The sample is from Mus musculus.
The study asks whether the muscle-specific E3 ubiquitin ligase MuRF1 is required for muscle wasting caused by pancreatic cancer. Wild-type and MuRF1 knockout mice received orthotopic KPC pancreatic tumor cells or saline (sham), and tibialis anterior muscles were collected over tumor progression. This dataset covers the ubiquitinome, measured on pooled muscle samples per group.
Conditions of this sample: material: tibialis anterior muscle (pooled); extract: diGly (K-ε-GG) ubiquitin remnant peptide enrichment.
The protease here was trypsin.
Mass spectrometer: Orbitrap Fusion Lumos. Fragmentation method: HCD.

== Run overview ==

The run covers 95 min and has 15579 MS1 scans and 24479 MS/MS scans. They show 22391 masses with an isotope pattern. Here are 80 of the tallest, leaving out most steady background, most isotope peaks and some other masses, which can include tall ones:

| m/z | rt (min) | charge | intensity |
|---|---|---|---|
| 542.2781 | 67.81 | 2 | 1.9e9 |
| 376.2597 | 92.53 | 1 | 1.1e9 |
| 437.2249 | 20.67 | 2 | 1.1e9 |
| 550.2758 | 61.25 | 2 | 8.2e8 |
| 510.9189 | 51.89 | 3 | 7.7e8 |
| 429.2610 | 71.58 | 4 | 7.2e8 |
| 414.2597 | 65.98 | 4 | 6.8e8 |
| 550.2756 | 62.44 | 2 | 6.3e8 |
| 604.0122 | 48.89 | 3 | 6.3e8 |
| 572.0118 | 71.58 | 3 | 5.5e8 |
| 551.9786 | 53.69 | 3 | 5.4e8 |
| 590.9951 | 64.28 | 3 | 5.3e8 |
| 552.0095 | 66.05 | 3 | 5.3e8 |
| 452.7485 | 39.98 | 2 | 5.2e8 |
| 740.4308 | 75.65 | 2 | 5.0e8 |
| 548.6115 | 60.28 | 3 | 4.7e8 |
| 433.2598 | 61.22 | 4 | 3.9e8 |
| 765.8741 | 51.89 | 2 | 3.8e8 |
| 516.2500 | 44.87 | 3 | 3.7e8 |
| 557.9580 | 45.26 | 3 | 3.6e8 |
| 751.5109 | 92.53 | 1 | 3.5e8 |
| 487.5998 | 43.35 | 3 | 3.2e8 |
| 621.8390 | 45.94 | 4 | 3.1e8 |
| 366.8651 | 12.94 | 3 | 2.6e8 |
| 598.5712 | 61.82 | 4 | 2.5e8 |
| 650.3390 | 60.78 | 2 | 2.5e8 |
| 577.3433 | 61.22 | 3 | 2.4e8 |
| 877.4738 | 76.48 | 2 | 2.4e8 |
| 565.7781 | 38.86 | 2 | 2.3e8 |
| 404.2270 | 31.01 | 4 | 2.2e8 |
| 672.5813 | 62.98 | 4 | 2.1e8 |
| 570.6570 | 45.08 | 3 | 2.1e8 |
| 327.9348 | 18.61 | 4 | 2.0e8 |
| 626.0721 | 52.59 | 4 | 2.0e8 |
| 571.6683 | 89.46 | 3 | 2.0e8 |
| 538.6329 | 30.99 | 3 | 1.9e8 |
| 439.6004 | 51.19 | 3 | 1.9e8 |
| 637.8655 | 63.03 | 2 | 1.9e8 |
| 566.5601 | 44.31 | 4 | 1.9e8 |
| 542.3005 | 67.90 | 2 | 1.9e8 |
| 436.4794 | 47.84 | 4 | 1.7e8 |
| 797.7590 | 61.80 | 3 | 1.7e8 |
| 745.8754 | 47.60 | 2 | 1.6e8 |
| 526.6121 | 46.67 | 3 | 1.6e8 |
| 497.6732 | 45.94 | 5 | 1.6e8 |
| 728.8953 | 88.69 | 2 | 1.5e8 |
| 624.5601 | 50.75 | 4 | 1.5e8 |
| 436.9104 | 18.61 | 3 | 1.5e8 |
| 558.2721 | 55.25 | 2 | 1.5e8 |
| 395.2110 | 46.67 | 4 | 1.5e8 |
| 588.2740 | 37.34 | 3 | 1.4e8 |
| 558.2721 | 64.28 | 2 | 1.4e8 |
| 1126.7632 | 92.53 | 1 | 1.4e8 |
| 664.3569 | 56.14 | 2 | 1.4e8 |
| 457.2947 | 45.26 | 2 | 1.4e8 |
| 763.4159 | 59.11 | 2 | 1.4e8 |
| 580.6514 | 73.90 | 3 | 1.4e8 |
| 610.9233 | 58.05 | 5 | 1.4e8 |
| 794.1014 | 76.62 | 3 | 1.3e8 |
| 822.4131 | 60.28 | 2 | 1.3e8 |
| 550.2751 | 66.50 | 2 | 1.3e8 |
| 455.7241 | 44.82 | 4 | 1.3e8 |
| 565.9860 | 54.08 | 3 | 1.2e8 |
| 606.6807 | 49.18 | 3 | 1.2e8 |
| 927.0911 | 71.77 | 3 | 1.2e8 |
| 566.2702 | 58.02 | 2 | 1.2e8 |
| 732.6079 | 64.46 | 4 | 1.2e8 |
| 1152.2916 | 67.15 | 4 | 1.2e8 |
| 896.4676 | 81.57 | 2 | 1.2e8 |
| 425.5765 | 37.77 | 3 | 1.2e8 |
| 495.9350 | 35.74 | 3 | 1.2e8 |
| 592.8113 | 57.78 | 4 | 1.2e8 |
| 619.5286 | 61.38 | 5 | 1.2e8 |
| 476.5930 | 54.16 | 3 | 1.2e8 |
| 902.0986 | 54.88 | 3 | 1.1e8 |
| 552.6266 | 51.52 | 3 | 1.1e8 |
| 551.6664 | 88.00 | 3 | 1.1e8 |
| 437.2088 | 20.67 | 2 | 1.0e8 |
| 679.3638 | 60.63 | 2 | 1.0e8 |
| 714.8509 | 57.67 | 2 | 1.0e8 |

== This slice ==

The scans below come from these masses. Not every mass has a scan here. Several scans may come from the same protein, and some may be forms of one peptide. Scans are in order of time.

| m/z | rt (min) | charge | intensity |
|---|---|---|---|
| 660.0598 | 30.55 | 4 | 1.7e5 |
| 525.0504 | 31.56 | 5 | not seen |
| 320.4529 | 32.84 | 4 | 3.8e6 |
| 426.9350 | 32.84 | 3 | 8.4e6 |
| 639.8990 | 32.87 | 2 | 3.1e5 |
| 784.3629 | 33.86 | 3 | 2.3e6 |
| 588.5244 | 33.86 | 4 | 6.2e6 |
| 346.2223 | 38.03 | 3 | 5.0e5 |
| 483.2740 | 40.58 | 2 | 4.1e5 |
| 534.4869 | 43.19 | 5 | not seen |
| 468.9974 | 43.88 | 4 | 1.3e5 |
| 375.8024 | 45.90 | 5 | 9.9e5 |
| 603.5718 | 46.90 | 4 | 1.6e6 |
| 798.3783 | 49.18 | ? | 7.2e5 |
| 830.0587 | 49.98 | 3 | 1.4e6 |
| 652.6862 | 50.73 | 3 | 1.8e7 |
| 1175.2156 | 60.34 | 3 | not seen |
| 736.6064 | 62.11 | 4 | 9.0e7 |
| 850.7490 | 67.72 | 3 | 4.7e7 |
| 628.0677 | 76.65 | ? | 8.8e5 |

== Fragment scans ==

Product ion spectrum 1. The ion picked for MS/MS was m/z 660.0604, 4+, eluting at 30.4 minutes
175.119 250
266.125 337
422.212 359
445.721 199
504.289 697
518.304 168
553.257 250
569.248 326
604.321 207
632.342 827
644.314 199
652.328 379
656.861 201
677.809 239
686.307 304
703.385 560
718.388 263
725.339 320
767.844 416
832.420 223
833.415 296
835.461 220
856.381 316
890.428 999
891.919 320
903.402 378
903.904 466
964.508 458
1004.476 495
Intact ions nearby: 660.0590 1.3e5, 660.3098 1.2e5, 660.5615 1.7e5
Possible identities:
  HQGVM[Oxidation]VGMGQKDSYVGDEAQSK[GG]R (tentative, 55%)
  HQGVMVGM[Oxidation]GQKDSYVGDEAQSK[GG]R (tentative, 40%)
Assignments (top candidate):
175.119 250 y1
266.125 337 b2
422.212 359 b4
445.721 199 none
504.289 697 y3
518.304 168 none
553.257 250 none
569.248 326 b5
604.321 207 b6-CH4SO
632.342 827 y4
644.314 199 none
652.328 379 none
656.861 201 none
677.809 239 none
686.307 304 b13++
703.385 560 y5
718.388 263 none
725.339 320 b7
767.844 416 b14++
832.420 223 y6
833.415 296 none
835.461 220 none
856.381 316 b8
890.428 999 none
891.919 320 none
903.402 378 b17++
903.904 466 b17++ iso1
964.508 458 none
1004.476 495 y8

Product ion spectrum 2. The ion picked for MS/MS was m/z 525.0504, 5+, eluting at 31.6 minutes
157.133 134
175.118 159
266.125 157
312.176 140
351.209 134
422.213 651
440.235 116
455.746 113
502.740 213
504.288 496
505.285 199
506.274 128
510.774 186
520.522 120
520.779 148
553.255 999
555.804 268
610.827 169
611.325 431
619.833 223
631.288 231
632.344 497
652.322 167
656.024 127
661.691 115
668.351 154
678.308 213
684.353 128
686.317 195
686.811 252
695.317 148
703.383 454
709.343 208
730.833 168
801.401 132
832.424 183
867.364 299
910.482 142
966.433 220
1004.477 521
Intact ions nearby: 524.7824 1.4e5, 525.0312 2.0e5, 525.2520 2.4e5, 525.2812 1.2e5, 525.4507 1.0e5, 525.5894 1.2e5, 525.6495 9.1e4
Possible identities:
  HQGVMVGMGQKDSYVGDEAQSK[GG]R (confident, 99%)
Assignments:
157.133 134 none
175.118 159 y1
266.125 157 b2
312.176 140 none
351.209 134 none
422.213 651 b4
440.235 116 none
455.746 113 none
502.740 213 y8++
504.288 496 y3
505.285 199 none
506.274 128 none
510.774 186 none
520.522 120 none
520.779 148 none
553.255 999 b5
555.804 268 none
610.827 169 none
611.325 431 none
619.833 223 none
631.288 231 none
632.344 497 y4
652.322 167 b6
656.024 127 none
661.691 115 none
668.351 154 none
678.308 213 b13++
684.353 128 none
686.317 195 none
686.811 252 none
695.317 148 none
703.383 454 y5
709.343 208 b7
730.833 168 none
801.401 132 none
832.424 183 y6
867.364 299 none
910.482 142 none
966.433 220 none
1004.477 521 y8

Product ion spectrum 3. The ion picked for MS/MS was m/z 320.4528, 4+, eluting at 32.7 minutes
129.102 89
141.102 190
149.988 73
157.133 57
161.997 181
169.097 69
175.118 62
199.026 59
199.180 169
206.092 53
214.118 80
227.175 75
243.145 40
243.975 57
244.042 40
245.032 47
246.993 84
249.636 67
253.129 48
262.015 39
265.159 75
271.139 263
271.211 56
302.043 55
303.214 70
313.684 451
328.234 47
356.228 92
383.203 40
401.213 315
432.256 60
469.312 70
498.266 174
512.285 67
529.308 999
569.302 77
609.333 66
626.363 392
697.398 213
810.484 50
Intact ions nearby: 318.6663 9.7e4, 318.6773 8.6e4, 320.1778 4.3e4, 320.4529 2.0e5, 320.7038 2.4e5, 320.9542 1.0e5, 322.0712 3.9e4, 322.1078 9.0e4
Possible identities:
  IK[GG]IIAPPERK (confident, 99%)
Assignments:
129.102 89 y1-H2O
141.102 190 AP-CO internal
149.988 73 none
157.133 57 none
161.997 181 none
169.097 69 AP internal
175.118 62 none
199.026 59 none
199.180 169 II-CO internal
206.092 53 none
214.118 80 none
227.175 75 II internal
243.145 40 none
243.975 57 none
244.042 40 none
245.032 47 none
246.993 84 none
249.636 67 none
253.129 48 none
262.015 39 none
265.159 75 y4++
271.139 263 none
271.211 56 none
302.043 55 none
303.214 70 y2
313.684 451 y5++
328.234 47 a2
356.228 92 b2
383.203 40 PER internal
401.213 315 none
432.256 60 y3
469.312 70 b3
498.266 174 none
512.285 67 y4-NH3
529.308 999 y4
569.302 77 none
609.333 66 y5-NH3
626.363 392 y5
697.398 213 y6
810.484 50 y7

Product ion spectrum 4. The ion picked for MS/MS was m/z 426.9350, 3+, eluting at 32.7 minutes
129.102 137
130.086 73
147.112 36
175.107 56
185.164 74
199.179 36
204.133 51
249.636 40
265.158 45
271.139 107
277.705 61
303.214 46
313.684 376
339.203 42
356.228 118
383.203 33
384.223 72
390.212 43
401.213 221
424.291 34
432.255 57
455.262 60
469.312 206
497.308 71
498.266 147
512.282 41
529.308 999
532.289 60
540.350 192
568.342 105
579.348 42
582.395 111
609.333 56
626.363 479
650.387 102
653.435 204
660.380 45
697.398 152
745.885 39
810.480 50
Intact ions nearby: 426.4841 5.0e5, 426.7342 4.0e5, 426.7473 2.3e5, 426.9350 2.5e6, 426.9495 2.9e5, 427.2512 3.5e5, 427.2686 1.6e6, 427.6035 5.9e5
The same neutral mass as scan 3, at another charge and at about the same time. Shared peaks include scan 3's y2, y3, y4, y4++, y5, y5++, y6 and y7.
Possible identities:
  IK[GG]IIAPPERK (confident, 99%)
Assignments:
129.102 137 y1-H2O
130.086 73 y1-NH3
147.112 36 y1
175.107 56 none
185.164 74 none
199.179 36 none
204.133 51 none
249.636 40 none
265.158 45 y4++
271.139 107 none
277.705 61 none
303.214 46 y2
313.684 376 y5++
339.203 42 b2-NH3
356.228 118 b2
383.203 33 PER internal
384.223 72 none
390.212 43 none
401.213 221 none
424.291 34 none
432.255 57 y3
455.262 60 none
469.312 206 b3
497.308 71 none
498.266 147 none
512.282 41 y4-NH3
529.308 999 y4
532.289 60 none
540.350 192 K[GG]IIA internal
568.342 105 none
579.348 42 none
582.395 111 b4
609.333 56 y5-NH3
626.363 479 y5
650.387 102 none
653.435 204 b5
660.380 45 none
697.398 152 y6
745.885 39 none
810.480 50 y7

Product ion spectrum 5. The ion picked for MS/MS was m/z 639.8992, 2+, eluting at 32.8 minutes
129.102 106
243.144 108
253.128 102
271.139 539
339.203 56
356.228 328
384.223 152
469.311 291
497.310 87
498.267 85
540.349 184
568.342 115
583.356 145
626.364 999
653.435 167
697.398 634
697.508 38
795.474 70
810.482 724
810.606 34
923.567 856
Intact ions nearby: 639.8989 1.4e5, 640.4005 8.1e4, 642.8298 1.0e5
Same neutral mass as scan 4, at another charge and at about the same time. Recurring here: that scan's b2, b3, b5, y5, y6 and y7.
Possible identities:
  IK[GG]IIAPPERK (confident, 99%)
Assignments:
129.102 106 y1-H2O
243.144 108 none
253.128 102 none
271.139 539 none
339.203 56 b2-NH3
356.228 328 b2
384.223 152 none
469.311 291 b3
497.310 87 none
498.267 85 none
540.349 184 K[GG]IIA internal
568.342 115 none
583.356 145 y9++
626.364 999 y5
653.435 167 b5
697.398 634 y6
697.508 38 none
795.474 70 none
810.482 724 y7
810.606 34 none
923.567 856 y8

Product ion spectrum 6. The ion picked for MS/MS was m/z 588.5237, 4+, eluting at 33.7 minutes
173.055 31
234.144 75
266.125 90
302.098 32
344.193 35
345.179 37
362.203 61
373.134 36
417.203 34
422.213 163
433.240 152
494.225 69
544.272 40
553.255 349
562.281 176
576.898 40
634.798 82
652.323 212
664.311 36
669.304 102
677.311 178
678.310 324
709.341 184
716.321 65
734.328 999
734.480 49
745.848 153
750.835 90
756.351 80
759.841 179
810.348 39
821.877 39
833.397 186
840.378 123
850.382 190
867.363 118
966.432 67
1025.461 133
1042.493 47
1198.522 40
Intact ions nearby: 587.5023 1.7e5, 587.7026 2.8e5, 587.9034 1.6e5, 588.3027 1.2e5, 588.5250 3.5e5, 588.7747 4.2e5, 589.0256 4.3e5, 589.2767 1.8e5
Relative to scan 2, this peptide measures about 270.15 Da lighter. Shared peaks include that scan's b2, b4, b5, b6, b7 and b13++. Shifted by that mass: scan 2's y3 to 234.144 (y2 here), y4 to 362.203 (y3 here), y5 to 433.240 (y4 here), y6 to 562.281 (y5 here), y8 to 734.328 (y7 here).
Possible identities:
  HQGVMVGMGQKDSYVGDEAQSK (confident, 99%)
Assignments:
173.055 31 GD internal
234.144 75 y2
266.125 90 b2
302.098 32 GDE internal
344.193 35 y3-H2O
345.179 37 y3-NH3
362.203 61 y3
373.134 36 GDEA internal
417.203 34 y8++
422.213 163 b4
433.240 152 y4
494.225 69 KDSY internal
544.272 40 y5-H2O
553.255 349 b5
562.281 176 y5
576.898 40 none
634.798 82 b12++
652.323 212 b6
664.311 36 none
669.304 102 b13-H2O++
677.311 178 y6
678.310 324 b13++
709.341 184 b7
716.321 65 y7-H2O
734.328 999 y7
734.480 49 none
745.848 153 none
750.835 90 b14-H2O++
756.351 80 y14++
759.841 179 b14++
810.348 39 none
821.877 39 y15++
833.397 186 y8
840.378 123 b8
850.382 190 y16++
867.363 118 none
966.432 67 none
1025.461 133 b10
1042.493 47 none
1198.522 40 y11

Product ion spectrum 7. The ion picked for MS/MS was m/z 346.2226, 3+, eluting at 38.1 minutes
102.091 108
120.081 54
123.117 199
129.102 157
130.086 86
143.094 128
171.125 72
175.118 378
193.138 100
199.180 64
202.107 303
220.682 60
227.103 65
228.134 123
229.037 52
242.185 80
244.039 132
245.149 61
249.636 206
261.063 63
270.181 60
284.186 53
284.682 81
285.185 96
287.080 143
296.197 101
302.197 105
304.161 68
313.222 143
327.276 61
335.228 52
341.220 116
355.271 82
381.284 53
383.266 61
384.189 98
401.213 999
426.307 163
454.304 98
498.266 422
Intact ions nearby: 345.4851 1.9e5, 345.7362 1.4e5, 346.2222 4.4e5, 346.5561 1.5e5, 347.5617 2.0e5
Possible identities:
  IKIIAPPER (confident, 98%)
Assignments:
102.091 108 none
120.081 54 none
123.117 199 none
129.102 157 none
130.086 86 none
143.094 128 none
171.125 72 none
175.118 378 y1
193.138 100 none
199.180 64 none
202.107 303 none
220.682 60 none
227.103 65 PE internal
228.134 123 y6+++
229.037 52 none
242.185 80 b2
244.039 132 none
245.149 61 none
249.636 206 y4++
261.063 63 none
270.181 60 none
284.186 53 none
284.682 81 none
285.185 96 none
287.080 143 none
296.197 101 none
302.197 105 none
304.161 68 y2
313.222 143 none
327.276 61 a3
335.228 52 none
341.220 116 none
355.271 82 b3
381.284 53 none
383.266 61 none
384.189 98 y3-NH3
401.213 999 y3
426.307 163 KIIA internal
454.304 98 none
498.266 422 y4

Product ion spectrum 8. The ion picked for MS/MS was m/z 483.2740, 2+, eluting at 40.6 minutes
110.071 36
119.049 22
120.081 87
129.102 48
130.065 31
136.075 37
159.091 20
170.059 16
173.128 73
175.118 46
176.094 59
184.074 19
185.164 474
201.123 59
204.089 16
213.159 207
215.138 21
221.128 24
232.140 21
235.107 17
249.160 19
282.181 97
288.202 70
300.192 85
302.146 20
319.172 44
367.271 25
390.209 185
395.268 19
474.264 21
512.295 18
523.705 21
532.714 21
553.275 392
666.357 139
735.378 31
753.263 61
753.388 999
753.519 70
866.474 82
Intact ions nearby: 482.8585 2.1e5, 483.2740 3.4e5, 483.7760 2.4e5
Possible identities:
  VLSLYASGR (confident, 99%)
Assignments:
110.071 36 none
119.049 22 none
120.081 87 none
129.102 48 none
130.065 31 none
136.075 37 imm(Y)
159.091 20 none
170.059 16 none
173.128 73 LS-CO internal
175.118 46 y1
176.094 59 none
184.074 19 none
185.164 474 a2
201.123 59 LS internal
204.089 16 none
213.159 207 b2
215.138 21 none
221.128 24 none
232.140 21 y2
235.107 17 YA internal
249.160 19 none
282.181 97 b3-H2O
288.202 70 none
300.192 85 b3
302.146 20 y3-NH3
319.172 44 y3
367.271 25 none
390.209 185 y4
395.268 19 b4-H2O
474.264 21 parent-H2O++
512.295 18 none
523.705 21 none
532.714 21 none
553.275 392 y5
666.357 139 y6
735.378 31 y7-H2O
753.263 61 none
753.388 999 y7
753.519 70 none
866.474 82 y8

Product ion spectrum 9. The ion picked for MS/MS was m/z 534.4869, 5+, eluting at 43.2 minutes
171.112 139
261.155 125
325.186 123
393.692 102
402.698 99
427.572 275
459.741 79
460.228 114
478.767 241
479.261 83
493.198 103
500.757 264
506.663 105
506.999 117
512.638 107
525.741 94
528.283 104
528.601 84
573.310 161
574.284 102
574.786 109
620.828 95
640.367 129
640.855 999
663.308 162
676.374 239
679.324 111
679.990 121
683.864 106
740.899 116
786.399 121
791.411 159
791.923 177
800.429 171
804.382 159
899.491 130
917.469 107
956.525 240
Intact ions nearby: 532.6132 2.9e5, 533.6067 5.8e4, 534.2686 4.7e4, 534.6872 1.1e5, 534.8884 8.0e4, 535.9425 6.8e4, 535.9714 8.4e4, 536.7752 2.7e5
Possible identities:
  VAPEEHPTLLTEAPLNPK[GG]ANREK (leaning, 75%)
  VAPEEHPTLLTEAPLNPKANREK[GG] (doubtful, 15%)
Assignments (top candidate):
171.112 139 b2
261.155 125 none
325.186 123 PLN internal
393.692 102 none
402.698 99 none
427.572 275 y10+++
459.741 79 none
460.228 114 none
478.767 241 y7++
479.261 83 none
493.198 103 none
500.757 264 none
506.663 105 none
506.999 117 none
512.638 107 none
525.741 94 none
528.283 104 y4-H2O
528.601 84 none
573.310 161 none
574.284 102 none
574.786 109 none
620.828 95 none
640.367 129 none
640.855 999 y10++
663.308 162 b6
676.374 239 y11++
679.324 111 none
679.990 121 none
683.864 106 none
740.899 116 y12++
786.399 121 none
791.411 159 y13++
791.923 177 none
800.429 171 none
804.382 159 none
899.491 130 none
917.469 107 none
956.525 240 y7

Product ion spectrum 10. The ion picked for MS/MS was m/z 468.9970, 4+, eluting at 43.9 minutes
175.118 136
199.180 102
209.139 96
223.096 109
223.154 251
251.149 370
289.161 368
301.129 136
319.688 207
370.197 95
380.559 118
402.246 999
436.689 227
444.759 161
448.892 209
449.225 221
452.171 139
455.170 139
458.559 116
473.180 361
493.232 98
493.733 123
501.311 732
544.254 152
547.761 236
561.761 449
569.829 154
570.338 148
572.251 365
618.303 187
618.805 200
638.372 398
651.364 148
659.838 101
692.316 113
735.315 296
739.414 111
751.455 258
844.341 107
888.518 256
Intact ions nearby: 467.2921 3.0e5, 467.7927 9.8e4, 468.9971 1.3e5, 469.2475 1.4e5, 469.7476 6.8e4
Possible identities:
  M[Oxidation]GAQS[Dehydrated]VYHLHIHVLGGR (fairly confident, 85%)
  other (doubtful, 15%)
Assignments:
175.118 136 y1
199.180 102 none
209.139 96 none
223.096 109 none
223.154 251 HL-CO internal
251.149 370 HL internal
289.161 368 y3
301.129 136 YH internal
319.688 207 y6++
370.197 95 none
380.559 118 none
402.246 999 y4
436.689 227 b8++
444.759 161 y8++
448.892 209 none
449.225 221 none
452.171 139 none
455.170 139 b5-H2O
458.559 116 none
473.180 361 b5
493.232 98 b9++
493.733 123 none
501.311 732 y5
544.254 152 a6
547.761 236 none
561.761 449 b10++
569.829 154 y10++
570.338 148 none
572.251 365 b6
618.303 187 b11++
618.805 200 b11++ iso1
638.372 398 y6
651.364 148 y11++
659.838 101 none
692.316 113 none
735.315 296 b7
739.414 111 none
751.455 258 y7
844.341 107 none
888.518 256 y8

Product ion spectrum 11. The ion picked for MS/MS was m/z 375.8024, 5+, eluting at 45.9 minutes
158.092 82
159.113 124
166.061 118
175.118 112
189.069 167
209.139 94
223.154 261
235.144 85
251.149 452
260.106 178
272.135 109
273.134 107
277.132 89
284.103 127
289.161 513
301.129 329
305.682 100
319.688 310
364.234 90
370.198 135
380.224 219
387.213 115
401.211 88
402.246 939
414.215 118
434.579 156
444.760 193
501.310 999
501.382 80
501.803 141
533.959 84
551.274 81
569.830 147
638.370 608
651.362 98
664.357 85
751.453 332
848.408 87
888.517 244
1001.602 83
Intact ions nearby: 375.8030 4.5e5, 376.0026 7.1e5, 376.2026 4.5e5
Compared with scan 10, this peptide measures about 2.02 Da heavier. Shared peaks include scan 10's y5, y6, y6++, y7, y8, y8++, y10++ and y11++.
Possible identities:
  MGAQSVYHLHIHVLGGR (confident, 99%)
Assignments:
158.092 82 y1-NH3
159.113 124 none
166.061 118 none
175.118 112 y1
189.069 167 b2
209.139 94 none
223.154 261 HL-CO internal
235.144 85 none
251.149 452 HL internal
260.106 178 b3
272.135 109 y3-NH3
273.134 107 YH-CO internal
277.132 89 none
284.103 127 none
289.161 513 y3
301.129 329 YH internal
305.682 100 none
319.688 310 y6++
364.234 90 LHI internal
370.198 135 none
380.224 219 y10+++
387.213 115 none
401.211 88 none
402.246 939 y4
414.215 118 YHL internal
434.579 156 y11+++
444.760 193 y8++
501.310 999 y5
501.382 80 none
501.803 141 none
533.959 84 none
551.274 81 YHLH internal
569.830 147 y10++
638.370 608 y6
651.362 98 y11++
664.357 85 none
751.453 332 y7
848.408 87 none
888.517 244 y8
1001.602 83 y9

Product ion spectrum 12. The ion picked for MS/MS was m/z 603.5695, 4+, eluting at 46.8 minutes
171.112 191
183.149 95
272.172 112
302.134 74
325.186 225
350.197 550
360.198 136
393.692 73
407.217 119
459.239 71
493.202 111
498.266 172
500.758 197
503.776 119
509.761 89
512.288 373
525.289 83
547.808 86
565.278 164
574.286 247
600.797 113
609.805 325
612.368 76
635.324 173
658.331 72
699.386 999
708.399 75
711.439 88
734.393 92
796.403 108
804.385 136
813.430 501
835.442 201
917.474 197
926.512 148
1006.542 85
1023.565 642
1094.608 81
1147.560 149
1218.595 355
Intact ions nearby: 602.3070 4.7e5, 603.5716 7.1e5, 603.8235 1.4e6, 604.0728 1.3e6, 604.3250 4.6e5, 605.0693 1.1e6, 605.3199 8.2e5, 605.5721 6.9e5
Possible identities:
  VAPEEHPTLLTEAPLNPK[GG]ANR (fairly confident, 90%)
Assignments:
171.112 191 b2
183.149 95 none
272.172 112 none
302.134 74 TEA internal
325.186 225 PLN internal
350.197 550 y5++
360.198 136 y3
393.692 73 none
407.217 119 y6++
459.239 71 none
493.202 111 PEEH internal
498.266 172 none
500.758 197 none
503.776 119 y8-NH3++
509.761 89 none
512.288 373 y8++
525.289 83 none
547.808 86 y9++
565.278 164 none
574.286 247 none
600.797 113 none
609.805 325 none
612.368 76 none
635.324 173 none
658.331 72 none
699.386 999 y5
708.399 75 none
711.439 88 none
734.393 92 none
796.403 108 y6-NH3
804.385 136 none
813.430 501 y6
835.442 201 none
917.474 197 none
926.512 148 y7
1006.542 85 y8-NH3
1023.565 642 y8
1094.608 81 y9
1147.560 149 none
1218.595 355 none

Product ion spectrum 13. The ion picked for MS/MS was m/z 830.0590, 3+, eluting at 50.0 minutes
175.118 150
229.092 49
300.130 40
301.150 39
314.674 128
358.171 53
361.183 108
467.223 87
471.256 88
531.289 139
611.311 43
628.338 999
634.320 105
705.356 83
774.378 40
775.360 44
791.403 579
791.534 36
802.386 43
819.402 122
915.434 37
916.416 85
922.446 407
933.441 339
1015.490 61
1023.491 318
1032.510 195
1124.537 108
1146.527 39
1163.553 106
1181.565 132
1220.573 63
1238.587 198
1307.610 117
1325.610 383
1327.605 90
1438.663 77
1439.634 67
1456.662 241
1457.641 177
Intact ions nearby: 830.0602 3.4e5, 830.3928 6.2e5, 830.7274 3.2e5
Possible identities:
  K[GG]DLYANNVMSGGTTMYPGIADR (confident, 99%)
Assignments:
175.118 150 y1
229.092 49 NN internal
300.130 40 ANN internal
301.150 39 none
314.674 128 y6++
358.171 53 b2
361.183 108 y3
467.223 87 b7++
471.256 88 b3
531.289 139 y5
611.311 43 y6-NH3
628.338 999 y6
634.320 105 b4
705.356 83 b5
774.378 40 y7-NH3
775.360 44 b14-NH3++
791.403 579 y7
791.534 36 none
802.386 43 none
819.402 122 b6
915.434 37 b7-H2O
916.416 85 b7-NH3
922.446 407 y8
933.441 339 b7
1015.490 61 b8-NH3
1023.491 318 y9
1032.510 195 b8
1124.537 108 y10
1146.527 39 b9-NH3
1163.553 106 b9
1181.565 132 y11
1220.573 63 y12-H2O
1238.587 198 y12
1307.610 117 b11
1325.610 383 y13
1327.605 90 none
1438.663 77 none
1439.634 67 y14-NH3
1456.662 241 y14
1457.641 177 none

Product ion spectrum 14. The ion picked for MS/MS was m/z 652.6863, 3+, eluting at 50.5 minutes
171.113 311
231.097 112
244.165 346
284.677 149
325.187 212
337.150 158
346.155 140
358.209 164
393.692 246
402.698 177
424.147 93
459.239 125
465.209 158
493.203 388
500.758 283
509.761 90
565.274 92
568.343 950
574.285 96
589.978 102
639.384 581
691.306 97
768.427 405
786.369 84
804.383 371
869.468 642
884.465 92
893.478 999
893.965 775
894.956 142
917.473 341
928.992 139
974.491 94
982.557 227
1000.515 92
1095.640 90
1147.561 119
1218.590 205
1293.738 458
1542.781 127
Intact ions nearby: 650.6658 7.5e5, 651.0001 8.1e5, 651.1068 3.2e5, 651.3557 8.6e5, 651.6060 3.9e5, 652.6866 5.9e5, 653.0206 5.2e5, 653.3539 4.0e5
Against scan 12, the neutral mass is about 455.21 Da lighter. Recurring here: that scan's b2. Shifted by that mass, divided by the ion's charge: scan 12's y6 to 358.209 (y3 here), y8 to 568.343 (y5 here), y8++ to 284.677 (y5++ here), y9 to 639.384 (y6 here).
Possible identities:
  VAPEEHPTLLTEAPLNPK (confident, 99%)
Assignments:
171.113 311 b2
231.097 112 TE internal
244.165 346 y2
284.677 149 y5++
325.187 212 PLN internal
337.150 158 none
346.155 140 none
358.209 164 y3
393.692 246 none
402.698 177 none
424.147 93 none
459.239 125 none
465.209 158 EHPT internal
493.203 388 PEEH internal
500.758 283 none
509.761 90 none
565.274 92 none
568.343 950 y5
574.285 96 none
589.978 102 none
639.384 581 y6
691.306 97 PEEHPT internal
768.427 405 y7
786.369 84 none
804.383 371 none
869.468 642 y8
884.465 92 y16-H2O++
893.478 999 y16++
893.965 775 none
894.956 142 none
917.473 341 none
928.992 139 y17++
974.491 94 b9
982.557 227 y9
1000.515 92 none
1095.640 90 y10
1147.561 119 none
1218.590 205 none
1293.738 458 y12
1542.781 127 none

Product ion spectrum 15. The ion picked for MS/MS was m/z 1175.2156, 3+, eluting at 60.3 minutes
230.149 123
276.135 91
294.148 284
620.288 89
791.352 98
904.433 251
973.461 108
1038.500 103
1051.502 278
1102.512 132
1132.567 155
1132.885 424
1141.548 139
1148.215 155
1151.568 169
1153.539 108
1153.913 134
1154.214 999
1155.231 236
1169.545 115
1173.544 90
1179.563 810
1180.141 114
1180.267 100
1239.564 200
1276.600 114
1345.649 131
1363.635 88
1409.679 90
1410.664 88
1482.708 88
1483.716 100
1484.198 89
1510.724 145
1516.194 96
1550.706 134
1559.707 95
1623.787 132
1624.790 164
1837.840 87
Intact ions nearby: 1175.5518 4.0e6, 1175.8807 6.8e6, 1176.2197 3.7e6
Possible identities:
  FRC[Carbamidomethyl]PETLFQPSFIGM[Oxidation]ESAGIHETTYNSIM[Oxidation]K (fairly confident, 90%)
Assignments:
230.149 123 y2-CH4SO
276.135 91 FQ internal
294.148 284 y2
620.288 89 y10++
791.352 98 b6
904.433 251 b7
973.461 108 y8
1038.500 103 none
1051.502 278 b8
1102.512 132 y9
1132.567 155 none
1132.885 424 none
1141.548 139 none
1148.215 155 none
1151.568 169 a9
1153.539 108 none
1153.913 134 none
1154.214 999 none
1155.231 236 none
1169.545 115 parent-NH3+++
1173.544 90 none
1179.563 810 b9
1180.141 114 none
1180.267 100 none
1239.564 200 y10
1276.600 114 b10
1345.649 131 b11-H2O
1363.635 88 b11
1409.679 90 y12
1410.664 88 none
1482.708 88 none
1483.716 100 none
1484.198 89 none
1510.724 145 b12
1516.194 96 none
1550.706 134 y14-NH3
1559.707 95 none
1623.787 132 b13
1624.790 164 b13 iso1
1837.840 87 none

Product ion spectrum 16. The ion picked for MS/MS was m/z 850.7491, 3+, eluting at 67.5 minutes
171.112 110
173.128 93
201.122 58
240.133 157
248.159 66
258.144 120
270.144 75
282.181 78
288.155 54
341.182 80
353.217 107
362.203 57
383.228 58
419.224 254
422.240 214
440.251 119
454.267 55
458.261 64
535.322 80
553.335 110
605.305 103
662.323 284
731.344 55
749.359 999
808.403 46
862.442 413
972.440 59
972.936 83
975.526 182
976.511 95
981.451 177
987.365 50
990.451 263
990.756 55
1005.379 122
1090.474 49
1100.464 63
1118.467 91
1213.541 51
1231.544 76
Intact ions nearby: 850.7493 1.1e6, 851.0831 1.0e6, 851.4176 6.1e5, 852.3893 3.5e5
Possible identities: none found

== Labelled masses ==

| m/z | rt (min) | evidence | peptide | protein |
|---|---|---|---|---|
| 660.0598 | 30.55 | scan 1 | HQGVM[Oxidation]VGMGQKDSYVGDEAQSK[GG]R (site uncertain) | Acta1 (or a close relative) |
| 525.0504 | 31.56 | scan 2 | HQGVMVGMGQKDSYVGDEAQSK[GG]R | Acta1 (or a close relative) |
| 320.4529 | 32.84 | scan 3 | IK[GG]IIAPPERK | Acta1 (or a close relative) |
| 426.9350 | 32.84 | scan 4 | IK[GG]IIAPPERK | Acta1 (or a close relative) |
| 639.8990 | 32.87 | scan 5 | IK[GG]IIAPPERK | Acta1 (or a close relative) |
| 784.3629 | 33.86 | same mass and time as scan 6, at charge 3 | HQGVMVGMGQKDSYVGDEAQSK | Acta1 (or a close relative) |
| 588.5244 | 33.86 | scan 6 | HQGVMVGMGQKDSYVGDEAQSK | Acta1 (or a close relative) |
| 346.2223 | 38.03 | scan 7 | IKIIAPPER | Acta1 (or a close relative) |
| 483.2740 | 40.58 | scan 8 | VLSLYASGR | Acta1 (or a close relative) |
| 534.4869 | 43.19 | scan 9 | VAPEEHPTLLTEAPLNPK[GG]ANREK (site uncertain) | Acta1 (or a close relative) |
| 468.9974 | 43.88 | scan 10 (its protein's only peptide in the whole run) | M[Oxidation]GAQS[Dehydrated]VYHLHIHVLGGR | Hint2 (rests on one peptide) |
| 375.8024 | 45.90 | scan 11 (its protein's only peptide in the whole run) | MGAQSVYHLHIHVLGGR | Hint2 (rests on one peptide) |
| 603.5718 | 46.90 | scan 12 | VAPEEHPTLLTEAPLNPK[GG]ANR | Acta1 (or a close relative) |
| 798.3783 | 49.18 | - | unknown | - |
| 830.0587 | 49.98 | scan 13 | K[GG]DLYANNVMSGGTTMYPGIADR | Acta1 |
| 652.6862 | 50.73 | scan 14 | VAPEEHPTLLTEAPLNPK | Acta1 (or a close relative) |
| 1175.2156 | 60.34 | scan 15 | FRC[Carbamidomethyl]PETLFQPSFIGM[Oxidation]ESAGIHETTYNSIM[Oxidation]K | Acta1 (or a close relative) |
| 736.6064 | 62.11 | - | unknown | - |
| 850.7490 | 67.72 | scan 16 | unknown | - |
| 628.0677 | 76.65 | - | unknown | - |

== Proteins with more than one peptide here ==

- Scans 1, 2, 3, 4, 5, 6, 7, 8, 9, 12, 13, 14 and 15: 10 peptides of Actin, alpha skeletal muscle (Acta1, P68134). These scans cover residues 42-64, 98-120, 141-149, 257-286, 293-314 and 329-338 of its 377 residues. 9 of the peptides could also come from a close relative.